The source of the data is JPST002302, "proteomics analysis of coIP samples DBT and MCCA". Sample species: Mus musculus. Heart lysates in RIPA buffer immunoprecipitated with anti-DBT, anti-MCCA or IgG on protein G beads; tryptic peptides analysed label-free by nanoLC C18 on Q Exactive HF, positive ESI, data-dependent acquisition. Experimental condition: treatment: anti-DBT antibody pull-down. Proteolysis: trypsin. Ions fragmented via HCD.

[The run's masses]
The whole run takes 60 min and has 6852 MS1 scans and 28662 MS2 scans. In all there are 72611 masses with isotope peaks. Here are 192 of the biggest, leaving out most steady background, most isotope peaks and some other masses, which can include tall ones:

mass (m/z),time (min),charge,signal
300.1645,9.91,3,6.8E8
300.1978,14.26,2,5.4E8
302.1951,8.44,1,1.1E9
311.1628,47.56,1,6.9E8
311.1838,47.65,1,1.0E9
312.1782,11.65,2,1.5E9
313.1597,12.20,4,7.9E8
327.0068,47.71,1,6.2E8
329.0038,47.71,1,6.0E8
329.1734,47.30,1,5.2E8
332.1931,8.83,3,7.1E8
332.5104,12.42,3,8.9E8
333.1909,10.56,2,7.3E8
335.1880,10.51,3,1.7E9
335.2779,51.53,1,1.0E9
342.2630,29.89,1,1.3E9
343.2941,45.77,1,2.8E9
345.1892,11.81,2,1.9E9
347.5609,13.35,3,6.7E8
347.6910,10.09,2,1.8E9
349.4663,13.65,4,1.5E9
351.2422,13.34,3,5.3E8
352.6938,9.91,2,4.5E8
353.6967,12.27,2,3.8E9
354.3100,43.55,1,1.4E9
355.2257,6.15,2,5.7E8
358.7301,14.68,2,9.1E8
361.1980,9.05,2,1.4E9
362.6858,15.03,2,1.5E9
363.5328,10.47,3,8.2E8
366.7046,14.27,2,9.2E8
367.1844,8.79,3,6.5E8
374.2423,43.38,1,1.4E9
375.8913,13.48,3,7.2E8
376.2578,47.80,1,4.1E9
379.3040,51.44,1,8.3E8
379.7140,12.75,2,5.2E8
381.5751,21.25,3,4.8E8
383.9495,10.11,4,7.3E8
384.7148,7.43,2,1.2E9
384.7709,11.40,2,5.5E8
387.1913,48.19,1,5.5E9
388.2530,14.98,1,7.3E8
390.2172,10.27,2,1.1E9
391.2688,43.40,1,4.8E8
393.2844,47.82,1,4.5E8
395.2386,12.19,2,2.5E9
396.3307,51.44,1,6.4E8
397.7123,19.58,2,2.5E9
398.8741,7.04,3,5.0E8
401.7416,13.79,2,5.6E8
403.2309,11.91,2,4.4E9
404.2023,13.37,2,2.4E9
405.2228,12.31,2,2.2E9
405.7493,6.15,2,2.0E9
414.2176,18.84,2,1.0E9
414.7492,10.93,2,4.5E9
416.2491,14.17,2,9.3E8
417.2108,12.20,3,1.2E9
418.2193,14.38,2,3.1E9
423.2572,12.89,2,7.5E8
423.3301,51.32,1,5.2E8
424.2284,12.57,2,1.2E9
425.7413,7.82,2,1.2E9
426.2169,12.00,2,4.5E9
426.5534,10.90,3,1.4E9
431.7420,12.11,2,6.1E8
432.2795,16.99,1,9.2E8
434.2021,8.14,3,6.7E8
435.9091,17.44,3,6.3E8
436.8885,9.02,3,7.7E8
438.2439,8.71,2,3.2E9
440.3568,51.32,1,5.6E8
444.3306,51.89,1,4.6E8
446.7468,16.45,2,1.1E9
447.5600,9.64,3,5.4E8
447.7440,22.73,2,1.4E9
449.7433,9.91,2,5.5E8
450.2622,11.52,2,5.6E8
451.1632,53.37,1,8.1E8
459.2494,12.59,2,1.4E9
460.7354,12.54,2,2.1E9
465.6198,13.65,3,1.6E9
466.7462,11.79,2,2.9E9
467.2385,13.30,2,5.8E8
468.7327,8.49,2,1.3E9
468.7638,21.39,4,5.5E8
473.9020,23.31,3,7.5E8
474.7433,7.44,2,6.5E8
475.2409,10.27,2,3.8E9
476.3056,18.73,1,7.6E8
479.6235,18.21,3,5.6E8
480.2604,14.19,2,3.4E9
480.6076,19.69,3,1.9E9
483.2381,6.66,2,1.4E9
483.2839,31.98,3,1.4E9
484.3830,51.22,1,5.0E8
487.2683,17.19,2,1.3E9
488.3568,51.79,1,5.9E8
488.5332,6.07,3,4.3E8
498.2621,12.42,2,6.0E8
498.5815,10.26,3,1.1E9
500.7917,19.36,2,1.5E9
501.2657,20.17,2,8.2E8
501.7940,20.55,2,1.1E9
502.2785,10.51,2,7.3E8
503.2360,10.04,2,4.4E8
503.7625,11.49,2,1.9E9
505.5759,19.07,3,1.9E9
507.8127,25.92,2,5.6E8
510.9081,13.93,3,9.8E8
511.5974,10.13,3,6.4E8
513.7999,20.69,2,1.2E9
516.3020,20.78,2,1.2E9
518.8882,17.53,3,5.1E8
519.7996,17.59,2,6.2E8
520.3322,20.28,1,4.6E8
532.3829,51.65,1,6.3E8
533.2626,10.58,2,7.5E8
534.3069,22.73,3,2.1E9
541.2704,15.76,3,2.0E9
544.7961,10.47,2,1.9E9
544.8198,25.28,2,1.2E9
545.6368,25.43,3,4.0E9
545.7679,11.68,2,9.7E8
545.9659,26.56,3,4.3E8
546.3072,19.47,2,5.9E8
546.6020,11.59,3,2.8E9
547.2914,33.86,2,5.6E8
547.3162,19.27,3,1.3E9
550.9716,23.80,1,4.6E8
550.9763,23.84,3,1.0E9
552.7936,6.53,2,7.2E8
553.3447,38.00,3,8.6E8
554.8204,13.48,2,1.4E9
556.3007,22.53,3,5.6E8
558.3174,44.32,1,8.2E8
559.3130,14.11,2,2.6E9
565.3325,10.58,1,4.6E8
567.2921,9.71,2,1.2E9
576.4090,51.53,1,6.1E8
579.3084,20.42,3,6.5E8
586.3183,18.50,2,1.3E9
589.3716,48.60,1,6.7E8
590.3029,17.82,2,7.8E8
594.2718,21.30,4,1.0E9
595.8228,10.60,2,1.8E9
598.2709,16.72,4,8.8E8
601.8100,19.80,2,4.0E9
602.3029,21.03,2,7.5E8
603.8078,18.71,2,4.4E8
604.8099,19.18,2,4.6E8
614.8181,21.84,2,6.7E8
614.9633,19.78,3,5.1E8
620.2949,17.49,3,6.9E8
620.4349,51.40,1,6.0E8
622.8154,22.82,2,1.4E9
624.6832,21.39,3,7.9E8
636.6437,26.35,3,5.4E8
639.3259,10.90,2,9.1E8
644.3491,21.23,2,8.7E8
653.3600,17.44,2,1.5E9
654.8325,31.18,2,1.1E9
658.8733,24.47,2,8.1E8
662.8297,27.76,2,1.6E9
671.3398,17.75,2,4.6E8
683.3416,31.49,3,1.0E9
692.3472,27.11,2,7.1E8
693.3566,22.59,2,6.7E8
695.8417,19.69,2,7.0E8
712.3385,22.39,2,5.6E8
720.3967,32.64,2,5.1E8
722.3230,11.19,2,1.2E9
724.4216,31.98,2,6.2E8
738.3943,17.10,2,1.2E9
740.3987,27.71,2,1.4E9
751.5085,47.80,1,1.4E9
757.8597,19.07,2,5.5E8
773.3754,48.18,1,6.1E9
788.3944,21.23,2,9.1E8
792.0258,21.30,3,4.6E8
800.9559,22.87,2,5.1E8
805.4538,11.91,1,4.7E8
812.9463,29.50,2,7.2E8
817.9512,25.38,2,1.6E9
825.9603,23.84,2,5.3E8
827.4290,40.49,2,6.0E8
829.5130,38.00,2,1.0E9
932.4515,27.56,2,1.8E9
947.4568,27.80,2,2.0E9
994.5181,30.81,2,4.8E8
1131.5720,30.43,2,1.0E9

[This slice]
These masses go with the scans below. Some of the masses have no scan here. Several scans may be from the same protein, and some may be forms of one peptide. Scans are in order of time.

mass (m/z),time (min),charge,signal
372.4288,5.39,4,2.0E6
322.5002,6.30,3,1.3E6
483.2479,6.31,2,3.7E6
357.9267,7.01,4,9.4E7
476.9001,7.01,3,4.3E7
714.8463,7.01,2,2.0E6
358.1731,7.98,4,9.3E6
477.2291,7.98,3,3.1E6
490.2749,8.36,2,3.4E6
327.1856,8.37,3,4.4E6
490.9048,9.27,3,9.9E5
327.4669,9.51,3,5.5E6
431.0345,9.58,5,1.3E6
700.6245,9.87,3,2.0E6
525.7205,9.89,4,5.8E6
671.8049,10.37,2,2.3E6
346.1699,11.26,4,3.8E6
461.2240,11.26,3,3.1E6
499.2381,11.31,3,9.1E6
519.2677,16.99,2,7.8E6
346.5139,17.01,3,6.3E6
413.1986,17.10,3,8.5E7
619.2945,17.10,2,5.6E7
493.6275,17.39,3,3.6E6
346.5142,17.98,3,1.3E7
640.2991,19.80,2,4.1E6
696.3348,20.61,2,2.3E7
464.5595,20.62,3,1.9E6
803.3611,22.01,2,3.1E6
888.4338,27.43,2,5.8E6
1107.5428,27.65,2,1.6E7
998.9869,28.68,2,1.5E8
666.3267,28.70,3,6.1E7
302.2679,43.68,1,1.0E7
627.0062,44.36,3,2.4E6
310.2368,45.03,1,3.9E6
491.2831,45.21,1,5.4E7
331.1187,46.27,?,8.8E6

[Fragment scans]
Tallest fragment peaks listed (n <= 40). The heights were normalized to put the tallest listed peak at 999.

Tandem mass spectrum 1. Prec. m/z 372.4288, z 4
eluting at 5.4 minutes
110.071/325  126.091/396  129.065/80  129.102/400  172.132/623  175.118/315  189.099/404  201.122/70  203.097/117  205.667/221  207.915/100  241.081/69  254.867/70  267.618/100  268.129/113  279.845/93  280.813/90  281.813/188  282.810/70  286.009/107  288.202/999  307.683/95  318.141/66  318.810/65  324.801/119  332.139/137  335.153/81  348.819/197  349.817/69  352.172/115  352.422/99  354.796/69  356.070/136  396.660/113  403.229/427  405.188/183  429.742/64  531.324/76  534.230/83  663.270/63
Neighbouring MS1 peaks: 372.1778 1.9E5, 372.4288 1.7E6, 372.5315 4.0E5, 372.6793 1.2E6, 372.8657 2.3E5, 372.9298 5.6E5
Ion assignments:
mz,ion
110.071,imm H
126.091,imm K(ac)-NH3
175.118,y1
203.097,b3-NH3^2
267.618,b4-NH3^2
268.129,b2-NH3
288.202,y2
332.139,b5-NH3^2
396.660,b6-NH3^2
403.229,y3
405.188,b3-NH3
531.324,y4
534.230,b4-NH3
663.270,b5-NH3
Best match: K[Acetyl]NHEEEM[Oxidation]KDLR
Conf.: 55%
Could also be: [Acetyl]-KNHEEEM[Oxidation]KDLR [35%]

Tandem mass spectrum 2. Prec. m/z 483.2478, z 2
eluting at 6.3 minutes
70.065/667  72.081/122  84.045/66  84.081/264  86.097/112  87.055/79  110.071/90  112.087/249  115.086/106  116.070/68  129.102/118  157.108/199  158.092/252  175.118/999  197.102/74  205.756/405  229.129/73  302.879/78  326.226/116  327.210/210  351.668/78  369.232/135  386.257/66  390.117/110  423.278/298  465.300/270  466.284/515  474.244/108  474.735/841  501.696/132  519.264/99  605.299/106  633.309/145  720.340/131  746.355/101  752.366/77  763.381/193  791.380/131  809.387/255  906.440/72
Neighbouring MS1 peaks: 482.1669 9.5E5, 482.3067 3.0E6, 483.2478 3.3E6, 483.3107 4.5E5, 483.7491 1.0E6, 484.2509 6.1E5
Ion assignments:
mz,ion
87.055,imm N
112.087,imm R-NH3
157.108,y1-H2O
158.092,y1-NH3
175.118,y1
197.102,b2-NH3
229.129,y2-NH3
351.668,b7-H2O^2
474.244,prec-H2O^2
474.735,prec-NH3^2
519.264,b5
605.299,y6
633.309,b6
720.340,b7
752.366,y7
763.381,a8
791.380,b8
809.387,y8
Best match: RGFSANSAR
Conf.: 99%

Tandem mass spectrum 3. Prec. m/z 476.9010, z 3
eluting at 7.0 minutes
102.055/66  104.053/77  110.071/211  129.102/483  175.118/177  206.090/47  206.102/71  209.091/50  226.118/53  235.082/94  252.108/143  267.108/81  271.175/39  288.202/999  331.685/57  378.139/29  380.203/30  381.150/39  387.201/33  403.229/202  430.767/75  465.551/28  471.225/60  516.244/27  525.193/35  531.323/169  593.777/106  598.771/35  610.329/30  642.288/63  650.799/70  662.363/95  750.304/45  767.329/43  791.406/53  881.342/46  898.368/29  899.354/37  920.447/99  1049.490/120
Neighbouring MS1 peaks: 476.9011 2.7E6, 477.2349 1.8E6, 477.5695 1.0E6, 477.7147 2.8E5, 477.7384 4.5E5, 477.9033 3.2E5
Ion assignments:
mz,ion
102.055,imm E
104.053,imm M
110.071,imm H
175.118,y1
226.118,b2-NH3
252.108,int. NH
267.108,int. HE
271.175,y2-NH3
288.202,y2
331.685,y5^2
380.203,b3
381.150,int. NHE
387.201,y6-H2O^2
403.229,y3
471.225,prec-NH3^3
516.244,y8-H2O^2
525.193,int. HEEE
531.323,y4
593.777,y9^2
642.288,y10-NH3^2
650.799,y10^2
662.363,y5
750.304,b6-NH3
767.329,b6
791.406,y6
881.342,b7-NH3
898.368,b7
920.447,y7
1049.490,y8
Best match: KNHEEEMKDLR
Conf.: 99%

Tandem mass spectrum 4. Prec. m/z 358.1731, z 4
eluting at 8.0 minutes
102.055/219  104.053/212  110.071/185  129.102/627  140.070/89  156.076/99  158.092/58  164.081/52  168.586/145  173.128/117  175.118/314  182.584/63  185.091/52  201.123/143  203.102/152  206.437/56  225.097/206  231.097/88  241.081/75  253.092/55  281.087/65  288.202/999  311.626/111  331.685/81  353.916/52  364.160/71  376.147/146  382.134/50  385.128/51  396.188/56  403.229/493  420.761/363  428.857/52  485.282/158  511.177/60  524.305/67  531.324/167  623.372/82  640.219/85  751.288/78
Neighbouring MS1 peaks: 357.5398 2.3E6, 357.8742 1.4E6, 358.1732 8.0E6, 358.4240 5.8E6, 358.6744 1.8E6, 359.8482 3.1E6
Against scan 3, this peptide measures about 0.98 Da heavier. The peaks in common include scan 3's y1, y2, y3, y4 and y5^2.
Ion assignments:
mz,ion
102.055,imm E
104.053,imm M
110.071,imm H
158.092,y1-NH3
175.118,y1
182.584,b3-NH3^2
225.097,int. N[Deamidated]H-CO
253.092,int. N[Deamidated]H
288.202,y2
311.626,b5-NH3^2
331.685,y5^2
353.916,prec-NH3^4
364.160,b3-NH3
376.147,b6-NH3^2
382.134,int. N[Deamidated]HE
396.188,y9^3
403.229,y3
511.177,int. N[Deamidated]HEE
531.324,y4
751.288,b6-NH3
Best match: KN[Deamidated]HEEEMKDLR
Conf.: 95%

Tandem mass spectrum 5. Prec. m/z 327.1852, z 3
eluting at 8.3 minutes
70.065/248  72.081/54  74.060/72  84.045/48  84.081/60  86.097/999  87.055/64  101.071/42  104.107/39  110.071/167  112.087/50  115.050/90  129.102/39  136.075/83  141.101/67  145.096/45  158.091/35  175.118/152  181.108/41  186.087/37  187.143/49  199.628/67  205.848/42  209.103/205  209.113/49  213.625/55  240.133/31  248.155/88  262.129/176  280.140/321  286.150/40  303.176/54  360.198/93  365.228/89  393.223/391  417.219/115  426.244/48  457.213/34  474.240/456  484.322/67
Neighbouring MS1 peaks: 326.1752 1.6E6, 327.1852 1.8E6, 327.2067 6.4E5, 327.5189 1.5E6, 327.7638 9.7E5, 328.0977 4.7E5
Ion assignments:
mz,ion
84.045,imm Q-NH3
86.097,imm L/I
87.055,int. GG-CO
101.071,imm Q
110.071,imm H
112.087,imm R-NH3
115.050,int. GG
158.091,y1-NH3
175.118,y1
181.108,a2
186.087,int. GQ
209.103,b2
209.113,y4^2
262.129,b3-H2O
280.140,b3
286.150,y2-NH3
303.176,y2
360.198,y3
365.228,a4
393.223,b4
417.219,y4
457.213,y5-NH3
474.240,y5
Best match: HAALLGGGQR
Conf.: 99%

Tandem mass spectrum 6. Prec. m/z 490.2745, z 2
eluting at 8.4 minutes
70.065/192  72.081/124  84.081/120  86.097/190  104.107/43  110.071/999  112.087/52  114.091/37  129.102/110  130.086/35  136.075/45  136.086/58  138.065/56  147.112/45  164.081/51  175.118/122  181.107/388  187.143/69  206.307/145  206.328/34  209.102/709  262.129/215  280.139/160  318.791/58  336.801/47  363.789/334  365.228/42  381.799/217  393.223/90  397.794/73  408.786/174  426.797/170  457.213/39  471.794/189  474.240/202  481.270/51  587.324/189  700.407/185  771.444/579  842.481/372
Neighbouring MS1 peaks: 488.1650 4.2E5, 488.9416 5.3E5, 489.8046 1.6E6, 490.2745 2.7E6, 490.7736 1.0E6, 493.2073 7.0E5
The same neutral mass as scan 5, in a different charge state and at about the same time. The peaks in common include scan 5's b2, b3, b4, y1 and y5.
Ion assignments:
mz,ion
86.097,imm L/I
110.071,imm H
112.087,imm R-NH3
175.118,y1
181.107,a2
209.102,b2
262.129,b3-H2O
280.139,b3
365.228,a4
393.223,b4
457.213,y5-NH3
474.240,y5
481.270,prec-H2O^2
587.324,y6
700.407,y7
771.444,y8
842.481,y9
Best match: HAALLGGGQR
Conf.: 99%

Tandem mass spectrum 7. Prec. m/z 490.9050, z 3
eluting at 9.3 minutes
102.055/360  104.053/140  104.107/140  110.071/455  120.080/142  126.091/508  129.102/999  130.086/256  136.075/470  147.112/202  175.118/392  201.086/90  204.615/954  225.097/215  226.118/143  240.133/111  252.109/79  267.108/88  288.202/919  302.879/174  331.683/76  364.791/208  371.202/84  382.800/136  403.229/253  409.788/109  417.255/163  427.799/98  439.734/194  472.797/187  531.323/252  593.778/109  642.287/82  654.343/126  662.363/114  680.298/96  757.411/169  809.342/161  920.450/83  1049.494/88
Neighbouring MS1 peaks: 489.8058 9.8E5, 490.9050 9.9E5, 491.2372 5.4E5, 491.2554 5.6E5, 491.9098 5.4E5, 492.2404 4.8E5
Compared with scan 3, the neutral mass is about 42.01 Da heavier. Recurring here: scan 3's y2, y3, y4, y5, y5^2, y7, y8 and y9^2. Shifted by that mass: scan 3's b6 to 809.342.
Ion assignments:
mz,ion
102.055,imm E
104.053,imm M
110.071,imm H
126.091,imm K(ac)-NH3
175.118,y1
288.202,y2
331.683,y5^2
403.229,y3
531.323,y4
593.778,y9^2
642.287,y10-NH3^2
662.363,y5
680.298,b5
809.342,b6
920.450,y7
1049.494,y8
Best match: K[Acetyl]NHEEEMKDLR
Conf.: 90%
Could also be: [Acetyl]-KNHEEEMKDLR [5%]

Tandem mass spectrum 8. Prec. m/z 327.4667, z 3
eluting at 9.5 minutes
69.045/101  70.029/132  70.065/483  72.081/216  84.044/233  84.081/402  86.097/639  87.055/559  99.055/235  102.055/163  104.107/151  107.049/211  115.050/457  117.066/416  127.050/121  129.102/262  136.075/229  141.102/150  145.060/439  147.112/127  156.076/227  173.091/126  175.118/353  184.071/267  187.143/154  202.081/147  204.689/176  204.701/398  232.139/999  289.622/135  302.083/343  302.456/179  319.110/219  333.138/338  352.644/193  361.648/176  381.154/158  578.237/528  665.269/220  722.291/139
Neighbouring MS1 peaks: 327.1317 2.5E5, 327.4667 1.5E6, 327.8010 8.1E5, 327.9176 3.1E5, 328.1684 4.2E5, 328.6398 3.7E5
Ion assignments:
mz,ion
84.081,imm K-NH3
87.055,a2
115.050,b2
129.102,y1-H2O
147.112,y1
184.071,b3-H2O
202.081,b3
333.138,y6^2
352.644,y7-H2O^2
361.648,y7^2
381.154,y8-H2O^2
665.269,y6
722.291,y7
Best match: GGSGGN[Deamidated]SSNDK
Conf.: 75%
Could also be: GGSGGNSSN[Deamidated]DK [20%]

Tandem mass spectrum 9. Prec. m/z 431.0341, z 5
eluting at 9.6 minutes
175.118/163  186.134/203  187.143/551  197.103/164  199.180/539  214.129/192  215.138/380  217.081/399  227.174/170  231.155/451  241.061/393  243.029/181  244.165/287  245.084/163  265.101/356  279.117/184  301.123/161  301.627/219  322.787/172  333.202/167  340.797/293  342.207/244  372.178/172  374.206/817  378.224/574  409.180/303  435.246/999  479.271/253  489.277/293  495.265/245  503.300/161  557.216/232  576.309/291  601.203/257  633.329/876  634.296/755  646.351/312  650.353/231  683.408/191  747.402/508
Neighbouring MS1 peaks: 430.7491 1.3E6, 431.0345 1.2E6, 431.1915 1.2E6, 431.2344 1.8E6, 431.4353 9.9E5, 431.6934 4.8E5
Ion assignments: no assignments
Best match: no reliable match

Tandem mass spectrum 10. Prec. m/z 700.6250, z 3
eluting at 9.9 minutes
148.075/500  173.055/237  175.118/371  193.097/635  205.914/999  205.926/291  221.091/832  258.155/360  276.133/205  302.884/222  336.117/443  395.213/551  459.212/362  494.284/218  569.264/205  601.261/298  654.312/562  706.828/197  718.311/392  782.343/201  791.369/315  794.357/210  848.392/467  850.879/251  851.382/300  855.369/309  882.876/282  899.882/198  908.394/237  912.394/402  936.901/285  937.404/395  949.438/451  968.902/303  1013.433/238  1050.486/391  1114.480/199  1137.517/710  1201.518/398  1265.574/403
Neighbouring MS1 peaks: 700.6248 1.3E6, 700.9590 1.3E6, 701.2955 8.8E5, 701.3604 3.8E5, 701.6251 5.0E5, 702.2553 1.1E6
Ion assignments:
mz,ion
175.118,y1
193.097,a2
221.091,b2
258.155,y2-CH4SO
336.117,b3
395.213,y3-CH4SO
459.212,y3
494.284,y4-CH4SO
569.264,y10-CH4SO^2
601.261,y10^2
654.312,y5-CH4SO
718.311,y5
782.343,y13^2
791.369,y6-CH4SO
848.392,y7-CH4SO
850.879,y16-CH4SO^2
851.382,y16-CH4SO^2 M+1
855.369,y6
882.876,y16^2
912.394,y7
936.901,y18-CH4SO^2
937.404,y18-CH4SO^2 M+1
949.438,y8-CH4SO
968.902,y18^2
1013.433,y8
1050.486,y9-CH4SO
1114.480,y9
1137.517,y10-CH4SO
1201.518,y10
1265.574,y11-CH4SO
Best match: YGDGGSSFQSTTGHC[Carbamidomethyl]VHM[Oxidation]R
Conf.: 99%

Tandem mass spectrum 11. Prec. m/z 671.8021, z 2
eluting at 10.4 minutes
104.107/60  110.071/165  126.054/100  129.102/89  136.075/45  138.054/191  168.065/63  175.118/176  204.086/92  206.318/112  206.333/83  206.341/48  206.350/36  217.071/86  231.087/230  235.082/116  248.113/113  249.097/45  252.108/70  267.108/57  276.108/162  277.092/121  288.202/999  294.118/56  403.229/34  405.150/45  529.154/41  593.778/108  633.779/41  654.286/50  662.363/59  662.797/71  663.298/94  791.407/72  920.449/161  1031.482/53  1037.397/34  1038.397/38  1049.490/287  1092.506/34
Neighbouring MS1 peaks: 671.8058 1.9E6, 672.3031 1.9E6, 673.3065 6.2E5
Ion assignments:
mz,ion
110.071,imm H
175.118,y1
249.097,int. HE-H2O
267.108,int. HE
276.108,b2-H2O
277.092,b2-NH3
288.202,y2
294.118,b2
403.229,y3
405.150,b3-H2O
593.778,y9^2
662.363,y5
662.797,prec-H2O^2
663.298,prec-H2O^2 M+1
791.407,y6
920.449,y7
1031.482,y8-H2O
1037.397,b8-H2O
1038.397,b8-H2O M+1
1049.490,y8
Best match: [Acetyl]-NHEEEMKDLR
Conf.: 35%

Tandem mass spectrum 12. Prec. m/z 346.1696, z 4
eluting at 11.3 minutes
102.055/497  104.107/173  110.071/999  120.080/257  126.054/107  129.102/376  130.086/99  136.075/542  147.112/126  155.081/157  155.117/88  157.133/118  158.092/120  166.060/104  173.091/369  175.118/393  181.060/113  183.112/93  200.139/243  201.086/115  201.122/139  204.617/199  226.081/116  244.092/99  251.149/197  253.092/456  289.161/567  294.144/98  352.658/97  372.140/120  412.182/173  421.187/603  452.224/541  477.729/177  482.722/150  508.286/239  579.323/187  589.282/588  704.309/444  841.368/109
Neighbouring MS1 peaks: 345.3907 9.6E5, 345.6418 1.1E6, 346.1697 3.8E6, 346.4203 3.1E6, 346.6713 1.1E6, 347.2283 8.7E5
Ion assignments:
mz,ion
102.055,imm E
110.071,imm H
136.075,imm Y
158.092,y1-NH3
173.091,a2
175.118,y1
201.086,b2
226.081,int. EN-H2O
244.092,int. EN
251.149,int. LH
253.092,int. HD
289.161,y3
352.658,y6^2
412.182,y7-H2O^2
421.187,y7^2
452.224,y4
477.729,y8^2
589.282,y5
704.309,y6
841.368,y7
Best match: AENLLHDHYGGR
Conf.: 99%

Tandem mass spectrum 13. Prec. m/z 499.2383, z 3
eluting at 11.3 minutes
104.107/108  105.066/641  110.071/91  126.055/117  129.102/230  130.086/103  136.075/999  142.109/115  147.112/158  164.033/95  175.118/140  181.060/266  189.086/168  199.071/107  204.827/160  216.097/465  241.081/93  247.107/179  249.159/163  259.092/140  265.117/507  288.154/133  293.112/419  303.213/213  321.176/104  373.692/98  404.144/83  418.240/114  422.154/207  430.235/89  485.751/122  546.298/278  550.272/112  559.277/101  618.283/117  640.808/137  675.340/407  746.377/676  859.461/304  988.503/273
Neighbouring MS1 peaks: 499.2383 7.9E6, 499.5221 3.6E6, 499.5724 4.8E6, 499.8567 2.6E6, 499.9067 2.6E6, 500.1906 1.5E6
Ion assignments:
mz,ion
129.102,y1-H2O
130.086,y1-NH3
136.075,imm Y
147.112,y1
199.071,b2-NH3
216.097,b2
241.081,int. EQ[Deamidated]-H2O
259.092,int. EQ[Deamidated]
265.117,int. YE-CO
293.112,int. YE
303.213,y2
373.692,y6^2
404.144,int. YEQ[Deamidated]-H2O
418.240,y3
422.154,int. YEQ[Deamidated]
430.235,y7^2
485.751,y8-H2O^2
546.298,y4
550.272,y9-H2O^2
559.277,y9^2
640.808,y10^2
675.340,y5
746.377,y6
859.461,y7
988.503,y8
Best match: SQYEQ[Deamidated]LAEQN[Deamidated]RK
Conf.: 98%

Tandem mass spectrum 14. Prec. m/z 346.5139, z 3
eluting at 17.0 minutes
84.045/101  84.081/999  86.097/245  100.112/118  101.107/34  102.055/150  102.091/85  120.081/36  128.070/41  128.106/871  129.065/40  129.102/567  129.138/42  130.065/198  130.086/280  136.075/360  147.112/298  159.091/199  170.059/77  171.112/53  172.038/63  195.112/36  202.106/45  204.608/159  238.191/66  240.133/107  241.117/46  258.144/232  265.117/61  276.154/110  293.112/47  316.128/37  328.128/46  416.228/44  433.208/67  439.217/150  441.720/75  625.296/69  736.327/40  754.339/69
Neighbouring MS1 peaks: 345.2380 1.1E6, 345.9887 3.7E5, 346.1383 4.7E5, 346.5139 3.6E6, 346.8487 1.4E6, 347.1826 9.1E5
Ion assignments:
mz,ion
84.045,imm E-H2O
84.081,imm K-NH3
86.097,imm L/I
101.107,imm K
102.055,imm E
128.106,a1
129.102,y1-H2O
130.086,y1-NH3
136.075,imm Y
147.112,y1
159.091,imm W
258.144,y2-H2O
265.117,int. YE-CO
276.154,y2
293.112,int. YE
316.128,int. EW
433.208,y6-NH3^2
439.217,y3
441.720,y6^2
625.296,y4
736.327,y5-H2O
754.339,y5
Best match: [Acetyl]-IKEWYEK
Conf.: 95%

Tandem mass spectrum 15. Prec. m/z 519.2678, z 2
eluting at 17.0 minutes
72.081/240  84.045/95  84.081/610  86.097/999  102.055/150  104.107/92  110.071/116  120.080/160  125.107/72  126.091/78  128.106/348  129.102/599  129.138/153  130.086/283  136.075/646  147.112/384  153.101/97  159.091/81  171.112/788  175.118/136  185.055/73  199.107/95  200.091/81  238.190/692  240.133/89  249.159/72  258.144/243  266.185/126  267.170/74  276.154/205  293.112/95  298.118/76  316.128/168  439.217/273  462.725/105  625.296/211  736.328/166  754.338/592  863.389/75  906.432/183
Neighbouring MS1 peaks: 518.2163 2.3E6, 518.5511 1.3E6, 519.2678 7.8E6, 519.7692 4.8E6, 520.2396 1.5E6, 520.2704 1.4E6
Same neutral mass as scan 14, in a different charge state and at about the same time. A modification may sit on another residue here, which would move the fragments between the two sites. Recurring here: that scan's y1, y2, y3, y4 and y5.
Ion assignments:
mz,ion
84.045,imm E-H2O
84.081,imm K-NH3
86.097,imm L/I
102.055,imm E
126.091,imm K(ac)-NH3
129.102,y1-H2O
130.086,y1-NH3
136.075,imm Y
147.112,y1
159.091,imm W
258.144,y2-H2O
266.185,b2-H2O
267.170,b2-NH3
276.154,y2
293.112,int. YE
298.118,int. EW-H2O
316.128,int. EW
439.217,y3
462.725,y6^2
625.296,y4
736.328,y5-H2O
754.338,y5
906.432,y6-H2O
Best match: IK[Acetyl]EWYEK
Conf.: 95%

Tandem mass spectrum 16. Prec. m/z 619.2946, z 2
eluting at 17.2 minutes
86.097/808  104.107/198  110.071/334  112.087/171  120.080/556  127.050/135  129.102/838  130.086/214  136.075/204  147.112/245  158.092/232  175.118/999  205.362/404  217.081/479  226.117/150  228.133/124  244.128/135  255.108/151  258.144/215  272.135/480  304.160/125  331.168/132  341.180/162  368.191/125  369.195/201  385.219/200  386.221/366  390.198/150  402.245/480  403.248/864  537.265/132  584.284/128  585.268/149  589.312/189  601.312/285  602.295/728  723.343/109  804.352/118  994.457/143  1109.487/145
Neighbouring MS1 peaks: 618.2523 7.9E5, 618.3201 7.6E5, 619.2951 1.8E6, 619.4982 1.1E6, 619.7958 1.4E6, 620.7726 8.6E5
Ion assignments:
mz,ion
120.080,imm F
129.102,y1-H2O
130.086,y1-NH3
147.112,y1
226.117,b2-H2O
244.128,b2
258.144,y2-H2O
390.198,y3
537.265,y4
723.343,y5
994.457,y8
1109.487,y9
Best match: KDAEAWFNEK
Conf.: 99%

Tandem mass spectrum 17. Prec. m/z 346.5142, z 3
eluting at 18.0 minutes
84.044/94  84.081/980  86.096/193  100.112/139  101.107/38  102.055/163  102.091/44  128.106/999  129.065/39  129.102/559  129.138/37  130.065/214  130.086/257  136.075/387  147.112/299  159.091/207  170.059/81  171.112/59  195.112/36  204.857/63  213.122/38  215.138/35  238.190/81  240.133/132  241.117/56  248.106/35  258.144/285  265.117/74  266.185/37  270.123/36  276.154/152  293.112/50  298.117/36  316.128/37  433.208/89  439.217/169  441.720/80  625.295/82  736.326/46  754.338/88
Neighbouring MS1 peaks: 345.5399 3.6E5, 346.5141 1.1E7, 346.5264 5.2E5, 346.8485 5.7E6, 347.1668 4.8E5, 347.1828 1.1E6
Same neutral mass as scan 15, in a different charge state. A modification may sit on another residue here, which would move the fragments between the two sites. Shared peaks include scan 15's y1, y2, y3, y4 and y5.
Ion assignments:
mz,ion
84.044,imm E-H2O
84.081,imm K-NH3
86.096,imm L/I
101.107,imm K
102.055,imm E
128.106,a1
129.102,y1-H2O
130.086,y1-NH3
136.075,imm Y
147.112,y1
159.091,imm W
258.144,y2-H2O
265.117,int. YE-CO
266.185,b2-H2O
276.154,y2
293.112,int. YE
298.117,int. EW-H2O
316.128,int. EW
433.208,y6-NH3^2
439.217,y3
441.720,y6^2
625.295,y4
736.326,y5-H2O
754.338,y5
Best match: [Acetyl]-IKEWYEK
Conf.: 98%

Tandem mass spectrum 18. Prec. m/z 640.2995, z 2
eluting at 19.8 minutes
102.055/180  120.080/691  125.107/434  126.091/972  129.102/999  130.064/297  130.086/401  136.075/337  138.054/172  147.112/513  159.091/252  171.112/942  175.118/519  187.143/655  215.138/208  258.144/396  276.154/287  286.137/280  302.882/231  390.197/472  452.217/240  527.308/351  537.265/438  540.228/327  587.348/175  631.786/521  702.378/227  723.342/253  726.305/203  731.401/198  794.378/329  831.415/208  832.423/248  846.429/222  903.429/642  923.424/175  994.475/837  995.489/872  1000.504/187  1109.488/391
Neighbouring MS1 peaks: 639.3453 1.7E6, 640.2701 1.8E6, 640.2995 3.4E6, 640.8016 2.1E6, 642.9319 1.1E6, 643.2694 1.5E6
Against scan 16, this peptide measures about 42.01 Da heavier. Shared peaks include scan 16's y1, y3, y4, y5 and y9. Shifted by that mass: scan 16's b2 to 286.137.
Ion assignments:
mz,ion
102.055,imm E
120.080,imm F
129.102,y1-H2O
130.086,y1-NH3
147.112,y1
159.091,imm W
171.112,b1
258.144,a2
276.154,y2
286.137,b2
390.197,y3
537.265,y4
540.228,b5-NH3
631.786,prec-NH3^2
723.342,y5
726.305,b6-NH3
794.378,y6
923.424,y7
1109.488,y9
Best match: [Acetyl]-KDAEAWFNEK
Conf.: 95%

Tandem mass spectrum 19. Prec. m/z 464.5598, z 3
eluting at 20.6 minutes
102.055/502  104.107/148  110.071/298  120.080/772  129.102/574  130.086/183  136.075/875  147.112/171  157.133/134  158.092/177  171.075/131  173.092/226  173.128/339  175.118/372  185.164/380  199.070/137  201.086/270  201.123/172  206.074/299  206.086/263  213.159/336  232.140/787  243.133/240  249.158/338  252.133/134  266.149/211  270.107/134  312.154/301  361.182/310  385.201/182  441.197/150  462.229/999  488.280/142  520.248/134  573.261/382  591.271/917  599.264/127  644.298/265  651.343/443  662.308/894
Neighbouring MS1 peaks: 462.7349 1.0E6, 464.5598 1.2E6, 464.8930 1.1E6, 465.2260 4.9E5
Ion assignments:
mz,ion
102.055,a1
158.092,y1-NH3
173.092,int. EA-CO
173.128,int. SL-CO
175.118,y1
199.070,b2-H2O
201.086,int. EA
201.123,int. SL
232.140,y2
243.133,int. LE
312.154,b3-H2O
361.182,y3
441.197,b4-H2O
462.229,y4
573.261,y5-H2O
591.271,y5
599.264,b6-H2O
644.298,y6-H2O
662.308,y6
Best match: Q[Deamidated]SLEASLAETEGR
Conf.: 95%

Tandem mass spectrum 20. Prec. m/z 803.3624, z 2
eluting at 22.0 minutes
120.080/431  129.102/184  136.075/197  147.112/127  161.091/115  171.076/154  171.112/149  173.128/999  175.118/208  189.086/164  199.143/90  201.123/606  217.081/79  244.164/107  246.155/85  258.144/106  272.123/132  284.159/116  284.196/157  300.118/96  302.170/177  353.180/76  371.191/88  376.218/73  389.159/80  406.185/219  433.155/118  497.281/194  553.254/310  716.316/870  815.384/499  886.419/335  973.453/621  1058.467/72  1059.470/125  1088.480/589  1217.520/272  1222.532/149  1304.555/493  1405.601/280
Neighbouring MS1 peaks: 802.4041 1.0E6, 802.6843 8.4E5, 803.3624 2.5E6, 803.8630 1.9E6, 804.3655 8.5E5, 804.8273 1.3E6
Ion assignments:
mz,ion
120.080,imm F
136.075,imm Y
161.091,int. TS-CO
171.076,int. TS-H2O
171.112,int. AV
173.128,a2
175.118,y1
189.086,int. TS
201.123,b2
217.081,int. SE
246.155,y2
258.144,int. SAV
284.159,b3-H2O
302.170,b3
371.191,b4-H2O
389.159,y3-NH3
406.185,y3
433.155,int. TSED
553.254,y4
716.316,y5
815.384,y6
886.419,y7
973.453,y8
1088.480,y9
1217.520,y10
1304.555,y11
1405.601,y12
Best match: SLTSEDSAVYFC[Carbamidomethyl]AR
Conf.: 99%

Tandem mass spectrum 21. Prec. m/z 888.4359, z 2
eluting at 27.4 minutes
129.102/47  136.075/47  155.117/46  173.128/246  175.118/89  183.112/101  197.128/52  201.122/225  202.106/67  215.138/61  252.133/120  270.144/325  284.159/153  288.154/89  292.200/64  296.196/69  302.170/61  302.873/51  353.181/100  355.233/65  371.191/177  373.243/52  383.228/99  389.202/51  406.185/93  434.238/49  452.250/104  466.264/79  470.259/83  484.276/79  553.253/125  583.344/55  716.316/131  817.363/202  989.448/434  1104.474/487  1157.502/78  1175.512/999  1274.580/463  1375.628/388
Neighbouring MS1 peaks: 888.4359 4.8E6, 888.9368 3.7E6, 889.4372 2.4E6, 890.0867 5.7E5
Ion assignments:
mz,ion
136.075,imm Y
173.128,a2
175.118,y1
183.112,b2-H2O
197.128,int. LT-H2O
201.122,b2
215.138,int. LT
270.144,b3-H2O
284.159,int. SLT-H2O
288.154,b3
302.170,int. SLT
383.228,b4-H2O
389.202,int. SSLT
406.185,y3
484.276,b5-H2O
553.253,y4
583.344,b6-H2O
716.316,y5
1157.502,y10-H2O
1175.512,y10
1274.580,y11
1375.628,y12
Best match: LSSLTVSDSAVYFC[Carbamidomethyl]AR
Conf.: 60%
Could also be: LSSLTSVDSAVYFC[Carbamidomethyl]AR [15%]

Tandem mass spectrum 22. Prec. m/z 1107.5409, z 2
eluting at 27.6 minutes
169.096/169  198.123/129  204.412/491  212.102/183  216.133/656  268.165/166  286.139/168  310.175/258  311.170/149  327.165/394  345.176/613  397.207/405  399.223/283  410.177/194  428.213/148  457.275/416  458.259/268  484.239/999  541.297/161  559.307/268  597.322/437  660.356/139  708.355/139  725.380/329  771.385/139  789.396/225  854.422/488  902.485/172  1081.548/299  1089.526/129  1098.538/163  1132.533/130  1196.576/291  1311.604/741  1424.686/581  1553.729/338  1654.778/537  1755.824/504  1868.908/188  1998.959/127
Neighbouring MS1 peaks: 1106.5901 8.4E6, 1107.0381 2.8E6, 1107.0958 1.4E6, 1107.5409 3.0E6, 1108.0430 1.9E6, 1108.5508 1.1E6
Ion assignments:
mz,ion
198.123,b2-H2O
216.133,b2
310.175,y2
327.165,b3-H2O
345.176,b3
397.207,y3
458.259,b4
484.239,y4
541.297,b5-H2O
559.307,b5
597.322,y5
660.356,b6
708.355,y6-NH3
725.380,y6
771.385,b7-H2O
789.396,b7
854.422,y7
902.485,b8
1081.548,y9
1132.533,b10
1196.576,y10
1311.604,y11
1424.686,y12
1553.729,y13
1654.778,y14
1755.824,y15
1868.908,y16
Best match: SKELTTEIDN[Deamidated]NIEQISSYK as its M+1 isotope
Conf.: 90%

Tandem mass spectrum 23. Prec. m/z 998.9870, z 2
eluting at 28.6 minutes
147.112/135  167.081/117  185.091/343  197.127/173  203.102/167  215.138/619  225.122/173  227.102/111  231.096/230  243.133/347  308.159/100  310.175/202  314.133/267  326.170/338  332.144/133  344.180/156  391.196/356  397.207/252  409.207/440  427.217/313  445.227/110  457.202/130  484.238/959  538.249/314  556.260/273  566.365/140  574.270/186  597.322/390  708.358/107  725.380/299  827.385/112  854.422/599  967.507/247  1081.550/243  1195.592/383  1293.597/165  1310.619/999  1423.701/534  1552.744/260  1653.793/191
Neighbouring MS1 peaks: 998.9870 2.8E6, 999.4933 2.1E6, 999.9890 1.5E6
Ion assignments:
mz,ion
147.112,y1
185.091,int. TT-H2O
203.102,int. TT
215.138,a2
225.122,b2-H2O
231.096,int. TE
243.133,b2
310.175,y2
314.133,int. TTE-H2O
326.170,b3-H2O
332.144,int. TTE
344.180,b3
397.207,y3
427.217,b4-H2O
445.227,b4
457.202,int. IDNN
484.238,y4
556.260,b5-H2O
574.270,b5
597.322,y5
708.358,y6-NH3
725.380,y6
854.422,y7
967.507,y8
1081.550,y9
1195.592,y10
1293.597,y11-NH3
1310.619,y11
1423.701,y12
1552.744,y13
1653.793,y14
Best match: ELTTEIDNNIEQISSYK
Conf.: 99%

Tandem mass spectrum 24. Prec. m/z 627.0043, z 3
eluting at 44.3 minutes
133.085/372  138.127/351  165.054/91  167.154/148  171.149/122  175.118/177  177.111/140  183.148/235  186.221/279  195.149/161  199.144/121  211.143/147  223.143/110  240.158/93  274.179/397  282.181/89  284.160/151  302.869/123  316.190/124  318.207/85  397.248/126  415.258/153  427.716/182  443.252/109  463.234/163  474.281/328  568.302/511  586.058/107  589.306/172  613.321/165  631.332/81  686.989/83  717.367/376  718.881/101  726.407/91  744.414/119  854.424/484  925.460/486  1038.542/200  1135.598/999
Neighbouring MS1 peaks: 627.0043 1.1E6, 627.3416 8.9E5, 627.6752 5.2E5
Ion assignments:
mz,ion
175.118,y1
282.181,b3
427.716,y8^2
463.234,y9^2
589.306,y19^3
854.424,y8
925.460,y9
Best match: IAPAPAPAPAPAPAP[Oxidation]APETR
Conf.: 15%
Could also be: IAPAPAPAPAPAPAPAP[Oxidation]ETR [15%]; IAPAPAPAPAPAP[Oxidation]APAPETR [10%]

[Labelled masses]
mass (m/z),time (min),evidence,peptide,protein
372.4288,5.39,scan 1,K[Acetyl]NHEEEM[Oxidation]KDLR (site uncertain),"KRT10 of Homo sapiens (or a close relative), a contaminant"
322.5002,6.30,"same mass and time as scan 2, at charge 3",RGFSANSAR,"KRT6A of Homo sapiens (or a close relative), a contaminant"
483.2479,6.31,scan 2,RGFSANSAR,"KRT6A of Homo sapiens (or a close relative), a contaminant"
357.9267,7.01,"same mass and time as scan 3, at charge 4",KNHEEEMKDLR,"KRT10 of Homo sapiens (or a close relative), a contaminant"
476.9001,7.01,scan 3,KNHEEEMKDLR,"KRT10 of Homo sapiens (or a close relative), a contaminant"
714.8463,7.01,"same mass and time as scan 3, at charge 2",KNHEEEMKDLR,"KRT10 of Homo sapiens (or a close relative), a contaminant"
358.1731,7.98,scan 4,KN[Deamidated]HEEEMKDLR,"KRT10 of Homo sapiens (or a close relative), a contaminant"
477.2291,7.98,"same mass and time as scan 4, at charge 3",KN[Deamidated]HEEEMKDLR,"KRT10 of Homo sapiens (or a close relative), a contaminant"
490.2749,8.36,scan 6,HAALLGGGQR,Pccb
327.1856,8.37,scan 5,HAALLGGGQR,Pccb
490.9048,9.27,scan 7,K[Acetyl]NHEEEMKDLR (site uncertain),"KRT10 of Homo sapiens (or a close relative), a contaminant"
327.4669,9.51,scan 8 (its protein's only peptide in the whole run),GGSGGN[Deamidated]SSNDK (site uncertain),Dmwd (rests on one peptide)
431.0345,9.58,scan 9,not assigned,-
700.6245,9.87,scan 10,YGDGGSSFQSTTGHC[Carbamidomethyl]VHM[Oxidation]R,Hnrnph2
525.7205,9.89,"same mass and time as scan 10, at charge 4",YGDGGSSFQSTTGHC[Carbamidomethyl]VHM[Oxidation]R,Hnrnph2
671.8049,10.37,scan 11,[Acetyl]-NHEEEMKDLR (only a guess),"KRT10 of Homo sapiens (or a close relative), a contaminant, if the peptide is right"
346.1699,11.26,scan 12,AENLLHDHYGGR,Pofut2
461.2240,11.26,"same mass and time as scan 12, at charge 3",AENLLHDHYGGR,Pofut2
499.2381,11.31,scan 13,SQYEQ[Deamidated]LAEQN[Deamidated]RK,"KRT10 of Homo sapiens (or a close relative), a contaminant"
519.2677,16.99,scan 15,IK[Acetyl]EWYEK,"KRT10 of Homo sapiens (or a close relative), a contaminant"
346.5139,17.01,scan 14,[Acetyl]-IKEWYEK,"KRT10 of Homo sapiens (or a close relative), a contaminant"
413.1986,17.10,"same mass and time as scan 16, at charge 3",KDAEAWFNEK,"KRT10 of Homo sapiens (or a close relative), a contaminant"
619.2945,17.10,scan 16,KDAEAWFNEK,"KRT10 of Homo sapiens (or a close relative), a contaminant"
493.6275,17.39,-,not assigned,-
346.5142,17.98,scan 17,[Acetyl]-IKEWYEK,"KRT10 of Homo sapiens (or a close relative), a contaminant"
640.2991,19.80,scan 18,[Acetyl]-KDAEAWFNEK,"KRT10 of Homo sapiens (or a close relative), a contaminant"
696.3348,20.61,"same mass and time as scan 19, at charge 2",Q[Deamidated]SLEASLAETEGR,"KRT10 of Homo sapiens (or a close relative), a contaminant"
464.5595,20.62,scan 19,Q[Deamidated]SLEASLAETEGR,"KRT10 of Homo sapiens (or a close relative), a contaminant"
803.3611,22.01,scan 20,SLTSEDSAVYFC[Carbamidomethyl]AR,Ighg (or a close relative)
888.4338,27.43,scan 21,LSSLTVSDSAVYFC[Carbamidomethyl]AR (uncertain),-
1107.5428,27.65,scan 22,SKELTTEIDN[Deamidated]NIEQISSYK as its M+1 isotope,"KRT10 of Homo sapiens (or a close relative), a contaminant"
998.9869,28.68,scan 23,ELTTEIDNNIEQISSYK,"KRT10 of Homo sapiens (or a close relative), a contaminant"
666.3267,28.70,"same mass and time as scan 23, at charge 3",ELTTEIDNNIEQISSYK,"KRT10 of Homo sapiens (or a close relative), a contaminant"
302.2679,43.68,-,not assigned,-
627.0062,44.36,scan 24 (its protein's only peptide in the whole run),IAPAPAPAPAPAPAP[Oxidation]APETR (only a guess),"Obscn, if the peptide is right (rests on one peptide)"
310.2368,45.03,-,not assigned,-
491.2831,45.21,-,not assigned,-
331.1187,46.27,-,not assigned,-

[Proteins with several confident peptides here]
- Scans 1, 3, 4, 7, 13, 14, 15, 16, 17, 18, 19, 22 and 23: 7 peptides of Keratin, type I cytoskeletal 10 (KRT10, P13645, Homo sapiens), a common contaminant. These scans cover residues 178-184, 285-295, 323-362 and 387-399 of its 584 residues. Scan 11 may belong here too.